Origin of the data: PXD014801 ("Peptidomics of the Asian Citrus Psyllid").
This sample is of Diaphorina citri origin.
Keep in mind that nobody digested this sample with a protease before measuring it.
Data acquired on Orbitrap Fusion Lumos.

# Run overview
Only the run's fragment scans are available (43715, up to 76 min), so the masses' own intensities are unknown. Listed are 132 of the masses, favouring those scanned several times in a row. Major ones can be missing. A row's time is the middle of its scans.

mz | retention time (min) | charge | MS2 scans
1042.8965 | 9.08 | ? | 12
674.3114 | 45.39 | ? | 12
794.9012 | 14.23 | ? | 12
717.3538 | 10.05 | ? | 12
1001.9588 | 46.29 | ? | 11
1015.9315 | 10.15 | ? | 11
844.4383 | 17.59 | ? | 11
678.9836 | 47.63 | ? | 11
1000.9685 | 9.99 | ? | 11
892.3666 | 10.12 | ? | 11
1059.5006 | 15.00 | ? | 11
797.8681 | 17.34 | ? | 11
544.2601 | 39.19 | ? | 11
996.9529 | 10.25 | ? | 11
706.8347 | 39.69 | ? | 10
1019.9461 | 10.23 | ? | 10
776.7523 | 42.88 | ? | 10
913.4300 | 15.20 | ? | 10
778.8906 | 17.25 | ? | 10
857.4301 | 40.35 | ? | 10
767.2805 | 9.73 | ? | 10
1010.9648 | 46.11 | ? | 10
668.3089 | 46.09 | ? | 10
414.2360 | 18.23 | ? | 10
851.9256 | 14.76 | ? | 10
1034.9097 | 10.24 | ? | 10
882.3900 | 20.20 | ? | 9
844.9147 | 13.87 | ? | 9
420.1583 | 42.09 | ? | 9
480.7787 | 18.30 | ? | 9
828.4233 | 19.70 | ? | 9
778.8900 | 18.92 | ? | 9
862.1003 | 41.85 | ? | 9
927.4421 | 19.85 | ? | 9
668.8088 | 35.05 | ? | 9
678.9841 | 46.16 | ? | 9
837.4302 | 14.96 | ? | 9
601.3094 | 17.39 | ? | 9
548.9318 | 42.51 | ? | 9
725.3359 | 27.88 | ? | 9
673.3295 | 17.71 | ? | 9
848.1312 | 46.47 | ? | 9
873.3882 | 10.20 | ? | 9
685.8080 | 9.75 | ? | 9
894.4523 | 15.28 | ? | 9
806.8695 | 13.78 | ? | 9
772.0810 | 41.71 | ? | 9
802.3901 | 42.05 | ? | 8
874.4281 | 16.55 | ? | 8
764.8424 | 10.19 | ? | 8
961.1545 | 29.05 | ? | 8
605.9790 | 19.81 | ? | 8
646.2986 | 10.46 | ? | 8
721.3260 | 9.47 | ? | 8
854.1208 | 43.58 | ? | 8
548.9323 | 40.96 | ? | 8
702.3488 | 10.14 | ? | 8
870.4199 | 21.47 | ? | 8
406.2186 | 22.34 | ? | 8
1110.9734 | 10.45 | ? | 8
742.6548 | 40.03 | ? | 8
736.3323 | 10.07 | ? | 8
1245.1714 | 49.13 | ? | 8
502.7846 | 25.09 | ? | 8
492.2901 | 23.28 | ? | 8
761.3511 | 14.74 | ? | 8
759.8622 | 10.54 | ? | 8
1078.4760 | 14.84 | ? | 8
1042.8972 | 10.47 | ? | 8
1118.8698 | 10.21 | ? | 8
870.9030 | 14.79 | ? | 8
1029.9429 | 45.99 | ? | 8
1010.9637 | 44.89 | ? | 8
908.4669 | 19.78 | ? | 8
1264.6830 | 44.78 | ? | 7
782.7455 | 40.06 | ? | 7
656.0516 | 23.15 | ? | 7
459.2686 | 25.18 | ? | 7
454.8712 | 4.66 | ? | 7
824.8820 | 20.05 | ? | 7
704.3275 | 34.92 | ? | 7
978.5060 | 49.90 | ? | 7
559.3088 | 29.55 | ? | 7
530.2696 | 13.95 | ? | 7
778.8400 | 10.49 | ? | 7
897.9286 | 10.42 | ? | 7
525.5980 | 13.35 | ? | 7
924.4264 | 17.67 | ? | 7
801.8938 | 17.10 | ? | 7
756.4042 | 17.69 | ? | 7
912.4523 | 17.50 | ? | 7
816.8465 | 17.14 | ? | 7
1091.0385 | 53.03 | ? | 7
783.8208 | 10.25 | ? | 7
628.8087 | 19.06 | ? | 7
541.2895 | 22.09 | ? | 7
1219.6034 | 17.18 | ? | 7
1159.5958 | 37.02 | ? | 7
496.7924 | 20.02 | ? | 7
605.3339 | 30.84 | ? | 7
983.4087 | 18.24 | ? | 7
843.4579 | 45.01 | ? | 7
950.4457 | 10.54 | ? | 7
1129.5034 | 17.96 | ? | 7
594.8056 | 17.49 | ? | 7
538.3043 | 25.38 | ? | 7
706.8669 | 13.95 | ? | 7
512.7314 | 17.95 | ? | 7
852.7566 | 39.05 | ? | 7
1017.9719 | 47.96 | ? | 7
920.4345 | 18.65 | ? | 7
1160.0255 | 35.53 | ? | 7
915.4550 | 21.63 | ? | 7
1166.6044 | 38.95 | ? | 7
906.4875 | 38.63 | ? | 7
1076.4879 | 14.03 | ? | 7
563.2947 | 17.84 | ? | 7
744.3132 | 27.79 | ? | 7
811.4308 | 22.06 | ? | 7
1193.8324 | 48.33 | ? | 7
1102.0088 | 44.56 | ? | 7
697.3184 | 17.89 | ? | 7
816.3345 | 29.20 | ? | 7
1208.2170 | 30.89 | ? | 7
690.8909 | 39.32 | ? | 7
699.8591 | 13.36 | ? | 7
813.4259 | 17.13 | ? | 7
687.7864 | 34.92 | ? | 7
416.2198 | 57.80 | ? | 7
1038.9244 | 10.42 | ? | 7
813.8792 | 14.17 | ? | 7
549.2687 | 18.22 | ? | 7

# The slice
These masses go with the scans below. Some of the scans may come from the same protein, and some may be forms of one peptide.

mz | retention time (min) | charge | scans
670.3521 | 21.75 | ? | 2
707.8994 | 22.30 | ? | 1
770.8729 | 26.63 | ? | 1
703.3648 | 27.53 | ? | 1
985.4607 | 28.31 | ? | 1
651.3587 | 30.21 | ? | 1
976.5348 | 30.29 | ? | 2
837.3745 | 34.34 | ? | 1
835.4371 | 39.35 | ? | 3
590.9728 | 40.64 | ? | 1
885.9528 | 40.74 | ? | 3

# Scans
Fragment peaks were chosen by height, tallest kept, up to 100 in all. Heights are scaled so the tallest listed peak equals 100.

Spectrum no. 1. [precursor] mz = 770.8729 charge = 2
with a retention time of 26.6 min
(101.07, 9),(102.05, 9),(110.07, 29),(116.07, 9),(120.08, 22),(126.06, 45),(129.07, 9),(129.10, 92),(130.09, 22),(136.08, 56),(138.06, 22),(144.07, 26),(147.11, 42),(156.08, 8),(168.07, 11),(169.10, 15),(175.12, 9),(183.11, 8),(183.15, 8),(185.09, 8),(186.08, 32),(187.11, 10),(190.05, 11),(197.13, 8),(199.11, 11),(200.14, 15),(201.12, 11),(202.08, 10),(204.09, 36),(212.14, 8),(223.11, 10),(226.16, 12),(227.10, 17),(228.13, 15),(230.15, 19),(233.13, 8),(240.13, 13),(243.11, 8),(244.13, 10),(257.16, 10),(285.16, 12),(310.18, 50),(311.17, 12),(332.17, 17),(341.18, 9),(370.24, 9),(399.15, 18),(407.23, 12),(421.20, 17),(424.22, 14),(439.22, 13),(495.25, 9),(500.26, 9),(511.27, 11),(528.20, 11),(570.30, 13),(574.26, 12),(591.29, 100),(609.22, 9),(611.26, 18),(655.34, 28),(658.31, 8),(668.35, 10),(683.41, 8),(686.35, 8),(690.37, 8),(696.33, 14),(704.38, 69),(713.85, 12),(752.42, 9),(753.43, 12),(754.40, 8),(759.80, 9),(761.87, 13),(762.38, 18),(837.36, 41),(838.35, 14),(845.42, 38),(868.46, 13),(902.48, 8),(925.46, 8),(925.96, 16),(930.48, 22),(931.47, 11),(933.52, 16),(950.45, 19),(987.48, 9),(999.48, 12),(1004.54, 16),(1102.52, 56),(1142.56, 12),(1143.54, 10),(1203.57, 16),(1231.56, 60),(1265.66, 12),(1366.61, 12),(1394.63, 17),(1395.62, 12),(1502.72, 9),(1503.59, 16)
Possible sequences:
1) RGYVDIPEGDEYK [probable]
Protein: Cathepsin L-like protein (A0A6G7S618)
Fragment assignments: y1+ (147.11), y2+ (310.18), y3+ (439.22), y5+ (611.26), y7+ (837.36), y8+ (950.45), b5+ (591.29), b6+ (704.38), b8+ (930.48), b9+ (987.48), b10+ (1102.52), b11+ (1231.56), b12+ (1394.63), y1-H2O+ (129.10), y1-NH3+ (130.09), y12-H2O+ (1366.61), b5-NH3+ (574.26), a8+ (902.48), a11+ (1203.57), precursor-H2O++ (761.87), PEGD internal (399.15), PEGDE internal (528.20), imm E (102.05), imm Y (136.08)

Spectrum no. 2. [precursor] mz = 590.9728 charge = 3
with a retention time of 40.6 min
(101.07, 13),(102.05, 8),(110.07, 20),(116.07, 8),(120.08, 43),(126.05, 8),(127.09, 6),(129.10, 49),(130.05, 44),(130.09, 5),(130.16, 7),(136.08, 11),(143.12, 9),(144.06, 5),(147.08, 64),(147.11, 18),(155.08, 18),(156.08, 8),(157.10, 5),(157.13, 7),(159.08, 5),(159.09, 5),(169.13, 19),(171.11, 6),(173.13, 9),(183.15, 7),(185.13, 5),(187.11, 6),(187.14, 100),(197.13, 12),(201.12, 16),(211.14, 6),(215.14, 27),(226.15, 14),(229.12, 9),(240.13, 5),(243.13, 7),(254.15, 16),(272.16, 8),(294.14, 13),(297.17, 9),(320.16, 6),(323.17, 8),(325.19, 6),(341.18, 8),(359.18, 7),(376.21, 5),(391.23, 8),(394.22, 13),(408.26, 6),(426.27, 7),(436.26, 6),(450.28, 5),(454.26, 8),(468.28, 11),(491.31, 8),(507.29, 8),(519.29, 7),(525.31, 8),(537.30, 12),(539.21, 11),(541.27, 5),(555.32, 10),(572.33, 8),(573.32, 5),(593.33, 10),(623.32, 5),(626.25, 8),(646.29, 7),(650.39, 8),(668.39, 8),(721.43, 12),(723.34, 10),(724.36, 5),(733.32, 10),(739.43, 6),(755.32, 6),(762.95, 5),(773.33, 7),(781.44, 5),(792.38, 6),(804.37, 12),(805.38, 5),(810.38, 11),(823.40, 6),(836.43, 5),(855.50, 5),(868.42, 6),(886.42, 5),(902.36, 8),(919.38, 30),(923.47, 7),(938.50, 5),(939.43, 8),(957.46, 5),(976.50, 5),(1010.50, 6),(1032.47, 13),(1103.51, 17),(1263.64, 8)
Possible sequences:
1) TIGPVSIAIDASHQSFQ [secure]
Protein: Cathepsin L-like protein (A0A6G7S618)
Fragment assignments: y1+ (147.08), y2+ (294.14), y5+ (646.29), y6+ (733.32), y7+ (804.37), y8+ (919.38), y9+ (1032.47), y10+ (1103.51), b2+ (215.14), b3+ (272.16), b5+ (468.28), b6+ (555.32), b7+ (668.39), b8+ (739.43), y1-NH3+ (130.05), y8-NH3+ (902.36), b2-H2O+ (197.13), b3-H2O+ (254.15), b5-H2O+ (450.28), b6-H2O+ (537.30), b7-H2O+ (650.39), b8-H2O+ (721.43), a2+ (187.14), GP-CO internal (127.09), IG-CO internal (143.12), GP internal (155.08), IA-CO internal (157.13), AS internal (159.08), IG internal (171.11), SI-CO internal (173.13), IA internal (185.13), VS internal (187.11), SI internal (201.12), ID internal (229.12), GPVS internal (341.18), imm Q (101.07), imm H (110.07), imm F (120.08)

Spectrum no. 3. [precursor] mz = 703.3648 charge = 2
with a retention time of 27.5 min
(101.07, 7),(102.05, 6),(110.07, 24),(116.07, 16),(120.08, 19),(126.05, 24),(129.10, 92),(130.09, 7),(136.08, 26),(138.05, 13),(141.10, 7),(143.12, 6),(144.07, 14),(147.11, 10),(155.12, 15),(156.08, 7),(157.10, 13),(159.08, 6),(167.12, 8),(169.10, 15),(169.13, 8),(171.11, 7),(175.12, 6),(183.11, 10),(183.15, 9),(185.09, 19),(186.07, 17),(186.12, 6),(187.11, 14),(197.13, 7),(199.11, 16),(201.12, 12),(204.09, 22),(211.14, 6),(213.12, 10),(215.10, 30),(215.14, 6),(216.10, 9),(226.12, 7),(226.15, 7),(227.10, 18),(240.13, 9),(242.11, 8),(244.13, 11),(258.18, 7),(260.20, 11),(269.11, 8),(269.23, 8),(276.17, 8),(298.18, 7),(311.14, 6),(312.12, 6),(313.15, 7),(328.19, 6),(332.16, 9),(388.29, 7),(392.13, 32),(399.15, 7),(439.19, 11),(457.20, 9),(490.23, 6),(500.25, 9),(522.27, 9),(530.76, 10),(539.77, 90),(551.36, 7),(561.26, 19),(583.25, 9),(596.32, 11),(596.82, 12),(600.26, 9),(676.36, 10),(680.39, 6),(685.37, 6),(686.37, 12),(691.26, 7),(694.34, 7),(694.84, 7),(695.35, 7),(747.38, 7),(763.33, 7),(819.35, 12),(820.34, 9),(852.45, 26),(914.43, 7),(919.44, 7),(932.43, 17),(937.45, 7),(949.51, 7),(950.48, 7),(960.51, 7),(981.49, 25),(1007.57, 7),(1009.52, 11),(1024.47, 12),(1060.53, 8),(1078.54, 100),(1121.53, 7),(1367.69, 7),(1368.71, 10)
Possible sequences:
1) VDIPEGDEYKLK [secure]
Protein: Cathepsin L-like protein (A0A6G7S618)
Fragment assignments: y1+ (147.11), y2+ (260.20), y3+ (388.29), y4+ (551.36), y5+ (680.39), y7+ (852.45), y8+ (981.49), y9+ (1078.54), y9++ (539.77), y10++ (596.32), b2+ (215.10), b3+ (328.19), y1-H2O+ (129.10), y1-NH3+ (130.09), y9-H2O+ (1060.53), y9-H2O++ (530.76), a2+ (187.11), precursor-NH3++ (694.84), PEGD internal (399.15), PEGDEY internal (691.26), imm E (102.05), imm Y (136.08), y10++ iso1 (596.82), precursor-NH3++ iso1 (695.35)

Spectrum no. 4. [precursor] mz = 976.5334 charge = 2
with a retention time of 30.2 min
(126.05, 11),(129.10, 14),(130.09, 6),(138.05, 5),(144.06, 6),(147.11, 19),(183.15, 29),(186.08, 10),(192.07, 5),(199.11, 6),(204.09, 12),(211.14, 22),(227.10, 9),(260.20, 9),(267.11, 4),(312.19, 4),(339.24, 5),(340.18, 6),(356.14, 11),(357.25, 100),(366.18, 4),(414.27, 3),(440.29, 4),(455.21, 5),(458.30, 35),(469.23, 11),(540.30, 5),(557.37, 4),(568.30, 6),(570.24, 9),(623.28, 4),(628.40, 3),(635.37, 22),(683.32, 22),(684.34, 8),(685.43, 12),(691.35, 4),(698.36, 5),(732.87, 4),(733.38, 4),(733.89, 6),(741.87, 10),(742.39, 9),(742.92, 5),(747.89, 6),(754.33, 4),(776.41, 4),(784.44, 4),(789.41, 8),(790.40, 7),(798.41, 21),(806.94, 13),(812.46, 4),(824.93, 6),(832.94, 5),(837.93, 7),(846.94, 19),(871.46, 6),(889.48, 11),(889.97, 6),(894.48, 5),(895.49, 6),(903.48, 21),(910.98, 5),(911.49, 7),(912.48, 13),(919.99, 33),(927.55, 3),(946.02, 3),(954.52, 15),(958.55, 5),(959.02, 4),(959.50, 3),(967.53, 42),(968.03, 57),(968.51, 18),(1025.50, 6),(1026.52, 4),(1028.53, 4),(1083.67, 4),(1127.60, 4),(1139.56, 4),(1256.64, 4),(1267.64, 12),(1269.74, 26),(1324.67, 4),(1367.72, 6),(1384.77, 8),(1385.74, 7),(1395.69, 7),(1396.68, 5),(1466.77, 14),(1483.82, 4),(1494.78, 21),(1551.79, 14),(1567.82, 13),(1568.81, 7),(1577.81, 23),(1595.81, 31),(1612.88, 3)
Possible sequences:
1) LPEEVDWRNKGAVTPIK [secure]
Protein: Cathepsin L-like protein (A0A6G7S618)
Fragment assignments: y1+ (147.11), y2+ (260.20), y3+ (357.25), y4+ (458.30), y5+ (557.37), y6+ (628.40), y7+ (685.43), y9+ (927.55), y10+ (1083.67), y11+ (1269.74), y11++ (635.37), y12+ (1384.77), y13+ (1483.82), y14+ (1612.88), y14++ (806.94), y15++ (871.46), y16++ (919.99), b2+ (211.14), b3+ (340.18), b4+ (469.23), b5+ (568.30), b6+ (683.32), b8+ (1025.50), b10+ (1267.64), b11+ (1324.67), b12+ (1395.69), b12++ (698.36), b13+ (1494.78), b13++ (747.89), b14+ (1595.81), b14++ (798.41), b15++ (846.94), b16++ (903.48), y1-H2O+ (129.10), y1-NH3+ (130.09), y3-H2O+ (339.24), y4-H2O+ (440.29), y16-H2O++ (910.98), b14-H2O+ (1577.81), b14-H2O++ (789.41), b15-H2O++ (837.93), b16-H2O++ (894.48), a2+ (183.15), a3+ (312.19), a5+ (540.30), a13+ (1466.77), a14+ (1567.82), precursor-H2O++ (967.53), precursor-NH3++ (968.03), TP internal (199.11), PE internal (227.10), PEE internal (356.14), PEEV internal (455.21), PEEVD internal (570.24)

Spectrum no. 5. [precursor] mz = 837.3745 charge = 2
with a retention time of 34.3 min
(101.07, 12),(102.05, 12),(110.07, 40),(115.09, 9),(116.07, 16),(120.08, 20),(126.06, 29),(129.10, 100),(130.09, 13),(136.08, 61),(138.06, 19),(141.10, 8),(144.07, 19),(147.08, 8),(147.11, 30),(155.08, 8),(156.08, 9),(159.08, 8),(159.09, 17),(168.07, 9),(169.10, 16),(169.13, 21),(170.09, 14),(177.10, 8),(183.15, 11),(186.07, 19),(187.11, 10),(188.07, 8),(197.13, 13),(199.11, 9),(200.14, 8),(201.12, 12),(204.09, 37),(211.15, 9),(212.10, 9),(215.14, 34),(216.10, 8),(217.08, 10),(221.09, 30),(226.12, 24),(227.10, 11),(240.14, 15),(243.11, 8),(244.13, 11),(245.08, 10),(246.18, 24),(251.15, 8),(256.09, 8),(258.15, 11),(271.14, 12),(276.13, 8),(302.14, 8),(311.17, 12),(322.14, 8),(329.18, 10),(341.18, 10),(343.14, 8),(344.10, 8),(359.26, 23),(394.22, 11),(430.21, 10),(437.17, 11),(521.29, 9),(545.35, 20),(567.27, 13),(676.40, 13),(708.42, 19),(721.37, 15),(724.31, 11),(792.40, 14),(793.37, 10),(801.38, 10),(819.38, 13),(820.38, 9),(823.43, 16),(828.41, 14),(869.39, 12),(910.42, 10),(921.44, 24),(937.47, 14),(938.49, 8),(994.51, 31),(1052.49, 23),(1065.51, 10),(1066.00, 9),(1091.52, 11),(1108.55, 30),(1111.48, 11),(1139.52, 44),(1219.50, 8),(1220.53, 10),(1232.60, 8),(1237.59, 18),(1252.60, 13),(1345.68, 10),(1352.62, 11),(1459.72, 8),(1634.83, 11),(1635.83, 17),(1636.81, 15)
Possible sequences:
1) YGTDENGNDYWLVK [secure]
Protein: Cathepsin L-like protein (A0A6G7S618)
Fragment assignments: y1+ (147.11), y2+ (246.18), y3+ (359.26), y4+ (545.35), y5+ (708.42), y6+ (823.43), y7+ (937.47), y8+ (994.51), y9+ (1108.55), y10+ (1237.59), y11+ (1352.62), b2+ (221.09), b3+ (322.14), b4+ (437.17), y1-H2O+ (129.10), y1-NH3+ (130.09), y9-NH3+ (1091.52), imm E (102.05), imm Y (136.08), imm W (159.09)

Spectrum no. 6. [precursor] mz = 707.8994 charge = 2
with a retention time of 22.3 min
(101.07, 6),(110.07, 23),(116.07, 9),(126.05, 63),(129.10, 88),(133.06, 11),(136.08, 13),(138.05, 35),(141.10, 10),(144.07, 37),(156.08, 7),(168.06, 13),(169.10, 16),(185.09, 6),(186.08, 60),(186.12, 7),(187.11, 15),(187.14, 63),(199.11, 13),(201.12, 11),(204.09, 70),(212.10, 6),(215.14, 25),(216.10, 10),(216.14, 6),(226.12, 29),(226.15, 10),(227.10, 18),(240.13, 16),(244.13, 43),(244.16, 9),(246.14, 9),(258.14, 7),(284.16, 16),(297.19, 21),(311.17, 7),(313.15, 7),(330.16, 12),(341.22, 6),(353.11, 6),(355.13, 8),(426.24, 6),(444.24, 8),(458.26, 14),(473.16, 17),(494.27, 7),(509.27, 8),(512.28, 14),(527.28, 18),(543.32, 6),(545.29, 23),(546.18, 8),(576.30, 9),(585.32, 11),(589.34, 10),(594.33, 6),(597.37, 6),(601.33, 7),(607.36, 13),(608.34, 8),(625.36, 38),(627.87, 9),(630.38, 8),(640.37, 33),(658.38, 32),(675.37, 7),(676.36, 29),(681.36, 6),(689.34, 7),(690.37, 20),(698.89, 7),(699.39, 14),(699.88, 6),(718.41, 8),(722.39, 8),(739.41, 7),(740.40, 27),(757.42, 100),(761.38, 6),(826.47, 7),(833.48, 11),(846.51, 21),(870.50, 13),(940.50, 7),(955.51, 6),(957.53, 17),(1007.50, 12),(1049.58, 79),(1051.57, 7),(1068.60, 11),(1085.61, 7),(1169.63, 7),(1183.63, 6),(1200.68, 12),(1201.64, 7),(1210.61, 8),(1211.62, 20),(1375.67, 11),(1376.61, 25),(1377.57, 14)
Possible sequences:
1) TIDKSIPAKNTLN [secure]
Protein: Collagen alpha-2(IV) chain-like isoform X1 (LOC103514506, A0A3Q0J4A6)
Fragment assignments: y1+ (133.06), y2+ (246.14), y7+ (757.42), y8+ (870.50), y9+ (957.53), y10++ (543.32), b2+ (215.14), b3+ (330.16), b4+ (458.26), b5+ (545.29), b6+ (658.38), b8+ (826.47), b10+ (1068.60), b11+ (1169.63), b11++ (585.32), y7-H2O+ (739.41), y7-NH3+ (740.40), y9-NH3+ (940.50), y11-NH3+ (1183.63), b5-H2O+ (527.28), b6-H2O+ (640.37), b10-NH3+ (1051.57), a2+ (187.14), a6+ (630.38), precursor-H2O++ (698.89), precursor-NH3++ (699.39), PAK internal (297.19), IDKS internal (444.24), PAKNT internal (512.28), PAKNTL internal (625.36)

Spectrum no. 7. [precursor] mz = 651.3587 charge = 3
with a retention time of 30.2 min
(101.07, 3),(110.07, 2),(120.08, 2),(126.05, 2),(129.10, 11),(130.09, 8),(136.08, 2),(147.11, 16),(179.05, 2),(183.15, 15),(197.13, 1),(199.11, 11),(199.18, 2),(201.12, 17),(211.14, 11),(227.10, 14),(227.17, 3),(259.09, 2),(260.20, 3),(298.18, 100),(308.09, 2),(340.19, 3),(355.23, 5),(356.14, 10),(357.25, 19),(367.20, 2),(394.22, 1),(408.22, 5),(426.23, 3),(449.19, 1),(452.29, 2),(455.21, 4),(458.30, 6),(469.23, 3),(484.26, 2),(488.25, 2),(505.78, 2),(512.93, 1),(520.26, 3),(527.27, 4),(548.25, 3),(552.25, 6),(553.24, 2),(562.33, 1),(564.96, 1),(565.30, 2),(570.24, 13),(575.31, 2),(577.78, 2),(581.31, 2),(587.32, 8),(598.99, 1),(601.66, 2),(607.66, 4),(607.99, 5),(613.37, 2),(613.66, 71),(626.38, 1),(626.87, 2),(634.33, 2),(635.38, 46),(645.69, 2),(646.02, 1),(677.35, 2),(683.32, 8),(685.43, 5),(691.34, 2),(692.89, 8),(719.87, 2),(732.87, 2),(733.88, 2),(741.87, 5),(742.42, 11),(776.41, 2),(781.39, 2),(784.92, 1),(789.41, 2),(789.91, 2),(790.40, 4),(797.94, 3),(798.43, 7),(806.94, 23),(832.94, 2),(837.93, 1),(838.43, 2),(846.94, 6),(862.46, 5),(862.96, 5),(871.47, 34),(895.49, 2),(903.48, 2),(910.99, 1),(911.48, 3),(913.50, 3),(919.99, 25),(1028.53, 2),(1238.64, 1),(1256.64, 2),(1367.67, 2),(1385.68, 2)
The same neutral mass as scan 4, at another charge and at about the same time. Recurring here: that scan's y2+, y3+, y4+, y7+, y11++, y14++, y15++ and y16++.
Possible sequences:
1) LPEEVDWRNKGAVTPIK [secure]
Protein: Cathepsin L-like protein (A0A6G7S618)
Fragment assignments: y1+ (147.11), y2+ (260.20), y3+ (357.25), y4+ (458.30), y7+ (685.43), y11++ (635.38), y12++ (692.89), y13++ (742.42), y14++ (806.94), y15++ (871.47), y15+++ (581.31), y16++ (919.99), y16+++ (613.66), b2+ (211.14), b3+ (340.19), b4+ (469.23), b6+ (683.32), b15++ (846.94), b16++ (903.48), y1-H2O+ (129.10), y1-NH3+ (130.09), y11-NH3++ (626.87), y14-H2O++ (797.94), y15-H2O++ (862.46), y15-NH3++ (862.96), y16-H2O++ (910.99), y16-NH3++ (911.48), b14-H2O++ (789.41), b15-H2O++ (837.93), b15-NH3++ (838.43), a2+ (183.15), TP internal (199.11), VT internal (201.12), PE internal (227.10), EE internal (259.09), VTP internal (298.18), PEE internal (356.14), PEEV internal (455.21), PEEVD internal (570.24), b14-H2O++ iso1 (789.91)

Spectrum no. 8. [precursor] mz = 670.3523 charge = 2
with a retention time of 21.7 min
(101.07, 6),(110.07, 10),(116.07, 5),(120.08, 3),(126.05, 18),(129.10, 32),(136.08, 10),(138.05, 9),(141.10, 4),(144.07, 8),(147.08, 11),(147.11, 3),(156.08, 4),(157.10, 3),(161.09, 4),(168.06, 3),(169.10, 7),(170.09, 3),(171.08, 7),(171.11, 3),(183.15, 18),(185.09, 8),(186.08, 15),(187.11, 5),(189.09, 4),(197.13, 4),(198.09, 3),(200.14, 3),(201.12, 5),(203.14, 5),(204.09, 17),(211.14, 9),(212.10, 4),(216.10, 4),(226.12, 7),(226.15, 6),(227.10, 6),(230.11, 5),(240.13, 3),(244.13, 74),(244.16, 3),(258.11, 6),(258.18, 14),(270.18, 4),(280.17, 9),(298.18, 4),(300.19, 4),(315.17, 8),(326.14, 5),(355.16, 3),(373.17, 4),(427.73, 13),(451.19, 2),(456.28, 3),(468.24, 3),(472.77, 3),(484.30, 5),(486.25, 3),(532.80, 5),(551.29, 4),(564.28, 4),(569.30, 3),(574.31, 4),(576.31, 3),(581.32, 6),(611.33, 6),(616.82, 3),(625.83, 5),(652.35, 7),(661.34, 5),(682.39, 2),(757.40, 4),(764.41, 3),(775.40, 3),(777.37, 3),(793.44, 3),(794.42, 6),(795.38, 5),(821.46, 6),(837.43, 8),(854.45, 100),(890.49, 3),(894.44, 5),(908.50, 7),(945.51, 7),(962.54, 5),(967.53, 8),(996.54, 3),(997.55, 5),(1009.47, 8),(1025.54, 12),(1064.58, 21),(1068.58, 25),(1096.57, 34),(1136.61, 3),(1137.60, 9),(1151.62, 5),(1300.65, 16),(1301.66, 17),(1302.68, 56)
Possible sequences:
1) TSSPLPSRAQAPQ [secure]
Protein: Extensin-like isoform X1 (LOC103514102, A0A3Q0J3G4)
Fragment assignments: y1+ (147.08), y2+ (244.13), y3+ (315.17), y7+ (757.40), y8+ (854.45), y8++ (427.73), y9+ (967.53), y10+ (1064.58), y10++ (532.80), y11+ (1151.62), y11++ (576.31), b2+ (189.09), b4+ (373.17), b5+ (486.25), b10+ (1025.54), b11+ (1096.57), y2-H2O+ (226.12), y2-NH3+ (227.10), y8-NH3+ (837.43), b2-H2O+ (171.08), b3-H2O+ (258.11), b4-H2O+ (355.16), b5-H2O+ (468.24), a2+ (161.09), a11+ (1068.58), precursor-H2O++ (661.34), SPL-H2O internal (280.17), SPL internal (298.18), PSRAQA internal (611.33), imm Q (101.07)

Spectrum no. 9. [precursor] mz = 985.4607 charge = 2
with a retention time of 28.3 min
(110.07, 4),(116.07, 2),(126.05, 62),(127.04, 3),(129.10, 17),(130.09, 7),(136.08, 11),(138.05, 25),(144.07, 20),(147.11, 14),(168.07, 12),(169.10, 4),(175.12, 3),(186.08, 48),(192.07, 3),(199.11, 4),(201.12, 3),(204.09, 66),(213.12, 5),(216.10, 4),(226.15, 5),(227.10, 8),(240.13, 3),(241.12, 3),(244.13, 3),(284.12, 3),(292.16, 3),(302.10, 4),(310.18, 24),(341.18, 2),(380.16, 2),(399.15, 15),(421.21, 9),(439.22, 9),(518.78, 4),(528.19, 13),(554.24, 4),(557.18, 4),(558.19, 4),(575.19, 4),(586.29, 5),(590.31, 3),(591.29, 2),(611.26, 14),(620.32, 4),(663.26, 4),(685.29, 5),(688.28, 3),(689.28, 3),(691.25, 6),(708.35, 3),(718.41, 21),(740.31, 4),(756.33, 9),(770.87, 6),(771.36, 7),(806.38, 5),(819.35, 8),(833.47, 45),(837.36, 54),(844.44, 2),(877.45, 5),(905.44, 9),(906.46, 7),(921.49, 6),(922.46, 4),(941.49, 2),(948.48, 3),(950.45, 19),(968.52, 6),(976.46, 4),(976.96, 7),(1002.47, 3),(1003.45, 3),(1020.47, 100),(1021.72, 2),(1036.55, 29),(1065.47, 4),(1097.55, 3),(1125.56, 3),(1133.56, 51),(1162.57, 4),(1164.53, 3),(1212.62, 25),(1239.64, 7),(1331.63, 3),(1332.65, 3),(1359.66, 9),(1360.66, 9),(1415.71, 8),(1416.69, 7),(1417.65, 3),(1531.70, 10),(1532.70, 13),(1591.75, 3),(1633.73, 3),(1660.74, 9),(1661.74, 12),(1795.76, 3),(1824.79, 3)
Compared with scan 1, this peptide measures about 429.18 Da heavier. Recurring here: that scan's y1+, y2+, y3+, y5+, y7+ and y8+. Shifted by that mass: scan 1's b5+ to 1020.47 (b10+ here), b6+ to 1133.56 (b11+ here), b8+ to 1359.66 (b13+ here), b10+ to 1531.70 (b15+ here), b11+ to 1660.74 (b16+ here).
Possible sequences:
1) SGAVDRGYVDIPEGDEYK [secure]
Protein: Cathepsin L-like protein (A0A6G7S618)
Fragment assignments: y1+ (147.11), y2+ (310.18), y3+ (439.22), y4+ (554.24), y5+ (611.26), y6+ (740.31), y7+ (837.36), y8+ (950.45), y9+ (1065.47), y10+ (1164.53), y13++ (770.87), b3+ (216.10), b6+ (586.29), b8+ (806.38), b9+ (905.44), b10+ (1020.47), b11+ (1133.56), b13+ (1359.66), b14+ (1416.69), b15+ (1531.70), b16+ (1660.74), y1-H2O+ (129.10), y1-NH3+ (130.09), y2-H2O+ (292.16), y3-H2O+ (421.21), y7-H2O+ (819.35), b10-H2O+ (1002.47), b10-NH3+ (1003.45), b12-H2O+ (1212.62), a9+ (877.45), precursor-H2O++ (976.46), precursor-NH3++ (976.96), PE-CO internal (199.11), PE internal (227.10), PEG internal (284.12), EGD internal (302.10), PEGD internal (399.15), PEGDE internal (528.19), imm Y (136.08), b13+ iso1 (1360.66), b15+ iso1 (1532.70), b16+ iso1 (1661.74)

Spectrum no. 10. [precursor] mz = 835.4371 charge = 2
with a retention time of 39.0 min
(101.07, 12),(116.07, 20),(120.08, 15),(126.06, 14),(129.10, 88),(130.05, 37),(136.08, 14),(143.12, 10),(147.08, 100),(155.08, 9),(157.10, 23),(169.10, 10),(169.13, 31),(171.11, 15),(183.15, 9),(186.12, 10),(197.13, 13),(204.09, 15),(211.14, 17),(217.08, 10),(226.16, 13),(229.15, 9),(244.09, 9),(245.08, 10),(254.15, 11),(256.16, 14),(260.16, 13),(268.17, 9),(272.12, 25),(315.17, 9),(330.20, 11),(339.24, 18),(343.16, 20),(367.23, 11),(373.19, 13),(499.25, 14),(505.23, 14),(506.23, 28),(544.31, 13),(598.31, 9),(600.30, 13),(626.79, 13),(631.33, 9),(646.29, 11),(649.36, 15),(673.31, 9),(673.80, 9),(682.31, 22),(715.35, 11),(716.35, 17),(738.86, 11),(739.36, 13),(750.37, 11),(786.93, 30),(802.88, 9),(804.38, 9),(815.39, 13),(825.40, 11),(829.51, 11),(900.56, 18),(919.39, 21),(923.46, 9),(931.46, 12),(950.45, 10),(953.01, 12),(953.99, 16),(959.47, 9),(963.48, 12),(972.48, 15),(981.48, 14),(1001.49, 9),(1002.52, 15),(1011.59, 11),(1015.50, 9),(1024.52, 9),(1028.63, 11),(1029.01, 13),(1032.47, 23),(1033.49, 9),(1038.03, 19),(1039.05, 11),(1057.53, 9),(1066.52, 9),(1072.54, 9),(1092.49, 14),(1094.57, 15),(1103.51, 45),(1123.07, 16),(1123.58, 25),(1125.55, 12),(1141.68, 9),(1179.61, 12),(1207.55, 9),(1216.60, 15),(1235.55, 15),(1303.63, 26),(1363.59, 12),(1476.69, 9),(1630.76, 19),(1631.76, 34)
Against scan 2, the neutral mass is about 101.04 Da lighter. Shared peaks include that scan's y1+, y5+, y8+, y9+ and y10+.
Possible sequences:
1) IGPVSIAIDASHQSFQ [probable]
Protein: Cathepsin L-like protein (A0A6G7S618)
Fragment assignments: y1+ (147.08), y5+ (646.29), y8+ (919.39), y9+ (1032.47), y10+ (1103.51), y11+ (1216.60), y12+ (1303.63), y14++ (750.37), b2+ (171.11), b3+ (268.17), b4+ (367.23), y1-NH3+ (130.05), a2+ (143.12), a4+ (339.24), GPV internal (254.15), imm Q (101.07), imm F (120.08)

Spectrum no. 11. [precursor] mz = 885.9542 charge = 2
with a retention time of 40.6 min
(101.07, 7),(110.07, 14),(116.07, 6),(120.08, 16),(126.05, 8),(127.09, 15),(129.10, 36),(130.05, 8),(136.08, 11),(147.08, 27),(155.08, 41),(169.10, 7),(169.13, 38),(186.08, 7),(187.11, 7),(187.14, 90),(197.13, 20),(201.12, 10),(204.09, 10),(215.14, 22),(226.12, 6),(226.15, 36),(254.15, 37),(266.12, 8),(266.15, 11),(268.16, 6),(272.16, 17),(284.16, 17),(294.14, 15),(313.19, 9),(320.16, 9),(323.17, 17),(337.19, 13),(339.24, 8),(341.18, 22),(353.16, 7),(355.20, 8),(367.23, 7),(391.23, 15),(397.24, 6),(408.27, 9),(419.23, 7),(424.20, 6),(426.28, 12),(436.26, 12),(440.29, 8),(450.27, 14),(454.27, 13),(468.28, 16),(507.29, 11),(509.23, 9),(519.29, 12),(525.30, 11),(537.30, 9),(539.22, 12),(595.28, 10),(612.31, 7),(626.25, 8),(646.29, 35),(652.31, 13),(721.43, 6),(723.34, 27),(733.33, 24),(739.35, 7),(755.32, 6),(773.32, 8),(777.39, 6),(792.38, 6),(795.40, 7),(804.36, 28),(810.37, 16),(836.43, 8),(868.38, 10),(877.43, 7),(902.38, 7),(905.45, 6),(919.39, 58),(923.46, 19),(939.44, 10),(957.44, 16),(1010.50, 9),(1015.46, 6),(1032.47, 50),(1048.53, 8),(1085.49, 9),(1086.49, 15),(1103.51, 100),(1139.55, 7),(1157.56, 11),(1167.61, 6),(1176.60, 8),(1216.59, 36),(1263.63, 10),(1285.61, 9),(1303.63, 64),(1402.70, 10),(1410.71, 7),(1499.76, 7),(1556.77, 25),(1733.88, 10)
The same neutral mass as scan 2, at another charge and at about the same time. Shared peaks include that scan's y1+, y2+, y5+, y6+, y7+, y8+, y9+ and y10+.
Possible sequences:
1) TIGPVSIAIDASHQSFQ [secure]
Protein: Cathepsin L-like protein (A0A6G7S618)
Fragment assignments: y1+ (147.08), y2+ (294.14), y4+ (509.23), y5+ (646.29), y6+ (733.33), y7+ (804.36), y8+ (919.39), y9+ (1032.47), y10+ (1103.51), y11+ (1216.59), y12+ (1303.63), y13+ (1402.70), y14+ (1499.76), y15+ (1556.77), b2+ (215.14), b3+ (272.16), b5+ (468.28), y1-NH3+ (130.05), y10-H2O+ (1085.49), y10-NH3+ (1086.49), y12-H2O+ (1285.61), b2-H2O+ (197.13), b3-H2O+ (254.15), b5-H2O+ (450.27), b6-H2O+ (537.30), b8-H2O+ (721.43), a2+ (187.14), a5+ (440.29), GP-CO internal (127.09), GP internal (155.08), VS-H2O internal (169.10), VS internal (187.11), SI internal (201.12), HQ internal (266.12), PVS-H2O internal (266.15), IGP internal (268.16), PVS internal (284.16), GPVS internal (341.18), SHQ internal (353.16), IGPV internal (367.23), PVSI internal (397.24), imm Q (101.07), imm H (110.07), imm F (120.08)

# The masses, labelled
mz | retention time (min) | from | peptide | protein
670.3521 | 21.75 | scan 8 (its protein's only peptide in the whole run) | TSSPLPSRAQAPQ | Extensin-like isoform X1 (A0A3Q0J3G4) (rests on one peptide)
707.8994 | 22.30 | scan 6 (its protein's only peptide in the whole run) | TIDKSIPAKNTLN | Collagen alpha-2(IV) chain-like isoform X1 (A0A3Q0J4A6) (rests on one peptide)
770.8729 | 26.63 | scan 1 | RGYVDIPEGDEYK | Cathepsin L-like protein (A0A6G7S618)
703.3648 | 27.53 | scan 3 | VDIPEGDEYKLK | Cathepsin L-like protein (A0A6G7S618)
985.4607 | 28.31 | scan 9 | SGAVDRGYVDIPEGDEYK | Cathepsin L-like protein (A0A6G7S618)
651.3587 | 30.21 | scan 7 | LPEEVDWRNKGAVTPIK | Cathepsin L-like protein (A0A6G7S618)
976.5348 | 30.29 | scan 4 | LPEEVDWRNKGAVTPIK | Cathepsin L-like protein (A0A6G7S618)
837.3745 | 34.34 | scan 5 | YGTDENGNDYWLVK | Cathepsin L-like protein (A0A6G7S618)
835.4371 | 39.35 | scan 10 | IGPVSIAIDASHQSFQ | Cathepsin L-like protein (A0A6G7S618)
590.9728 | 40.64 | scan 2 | TIGPVSIAIDASHQSFQ | Cathepsin L-like protein (A0A6G7S618)
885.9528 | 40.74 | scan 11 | TIGPVSIAIDASHQSFQ | Cathepsin L-like protein (A0A6G7S618)

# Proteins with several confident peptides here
- Scans 1, 2, 3, 4, 5, 7, 9, 10 and 11: 7 peptides of Cathepsin L-like protein (A0A6G7S618). These scans cover residues 119-135, 223-242, 247-263 and 289-302 of its 336 residues.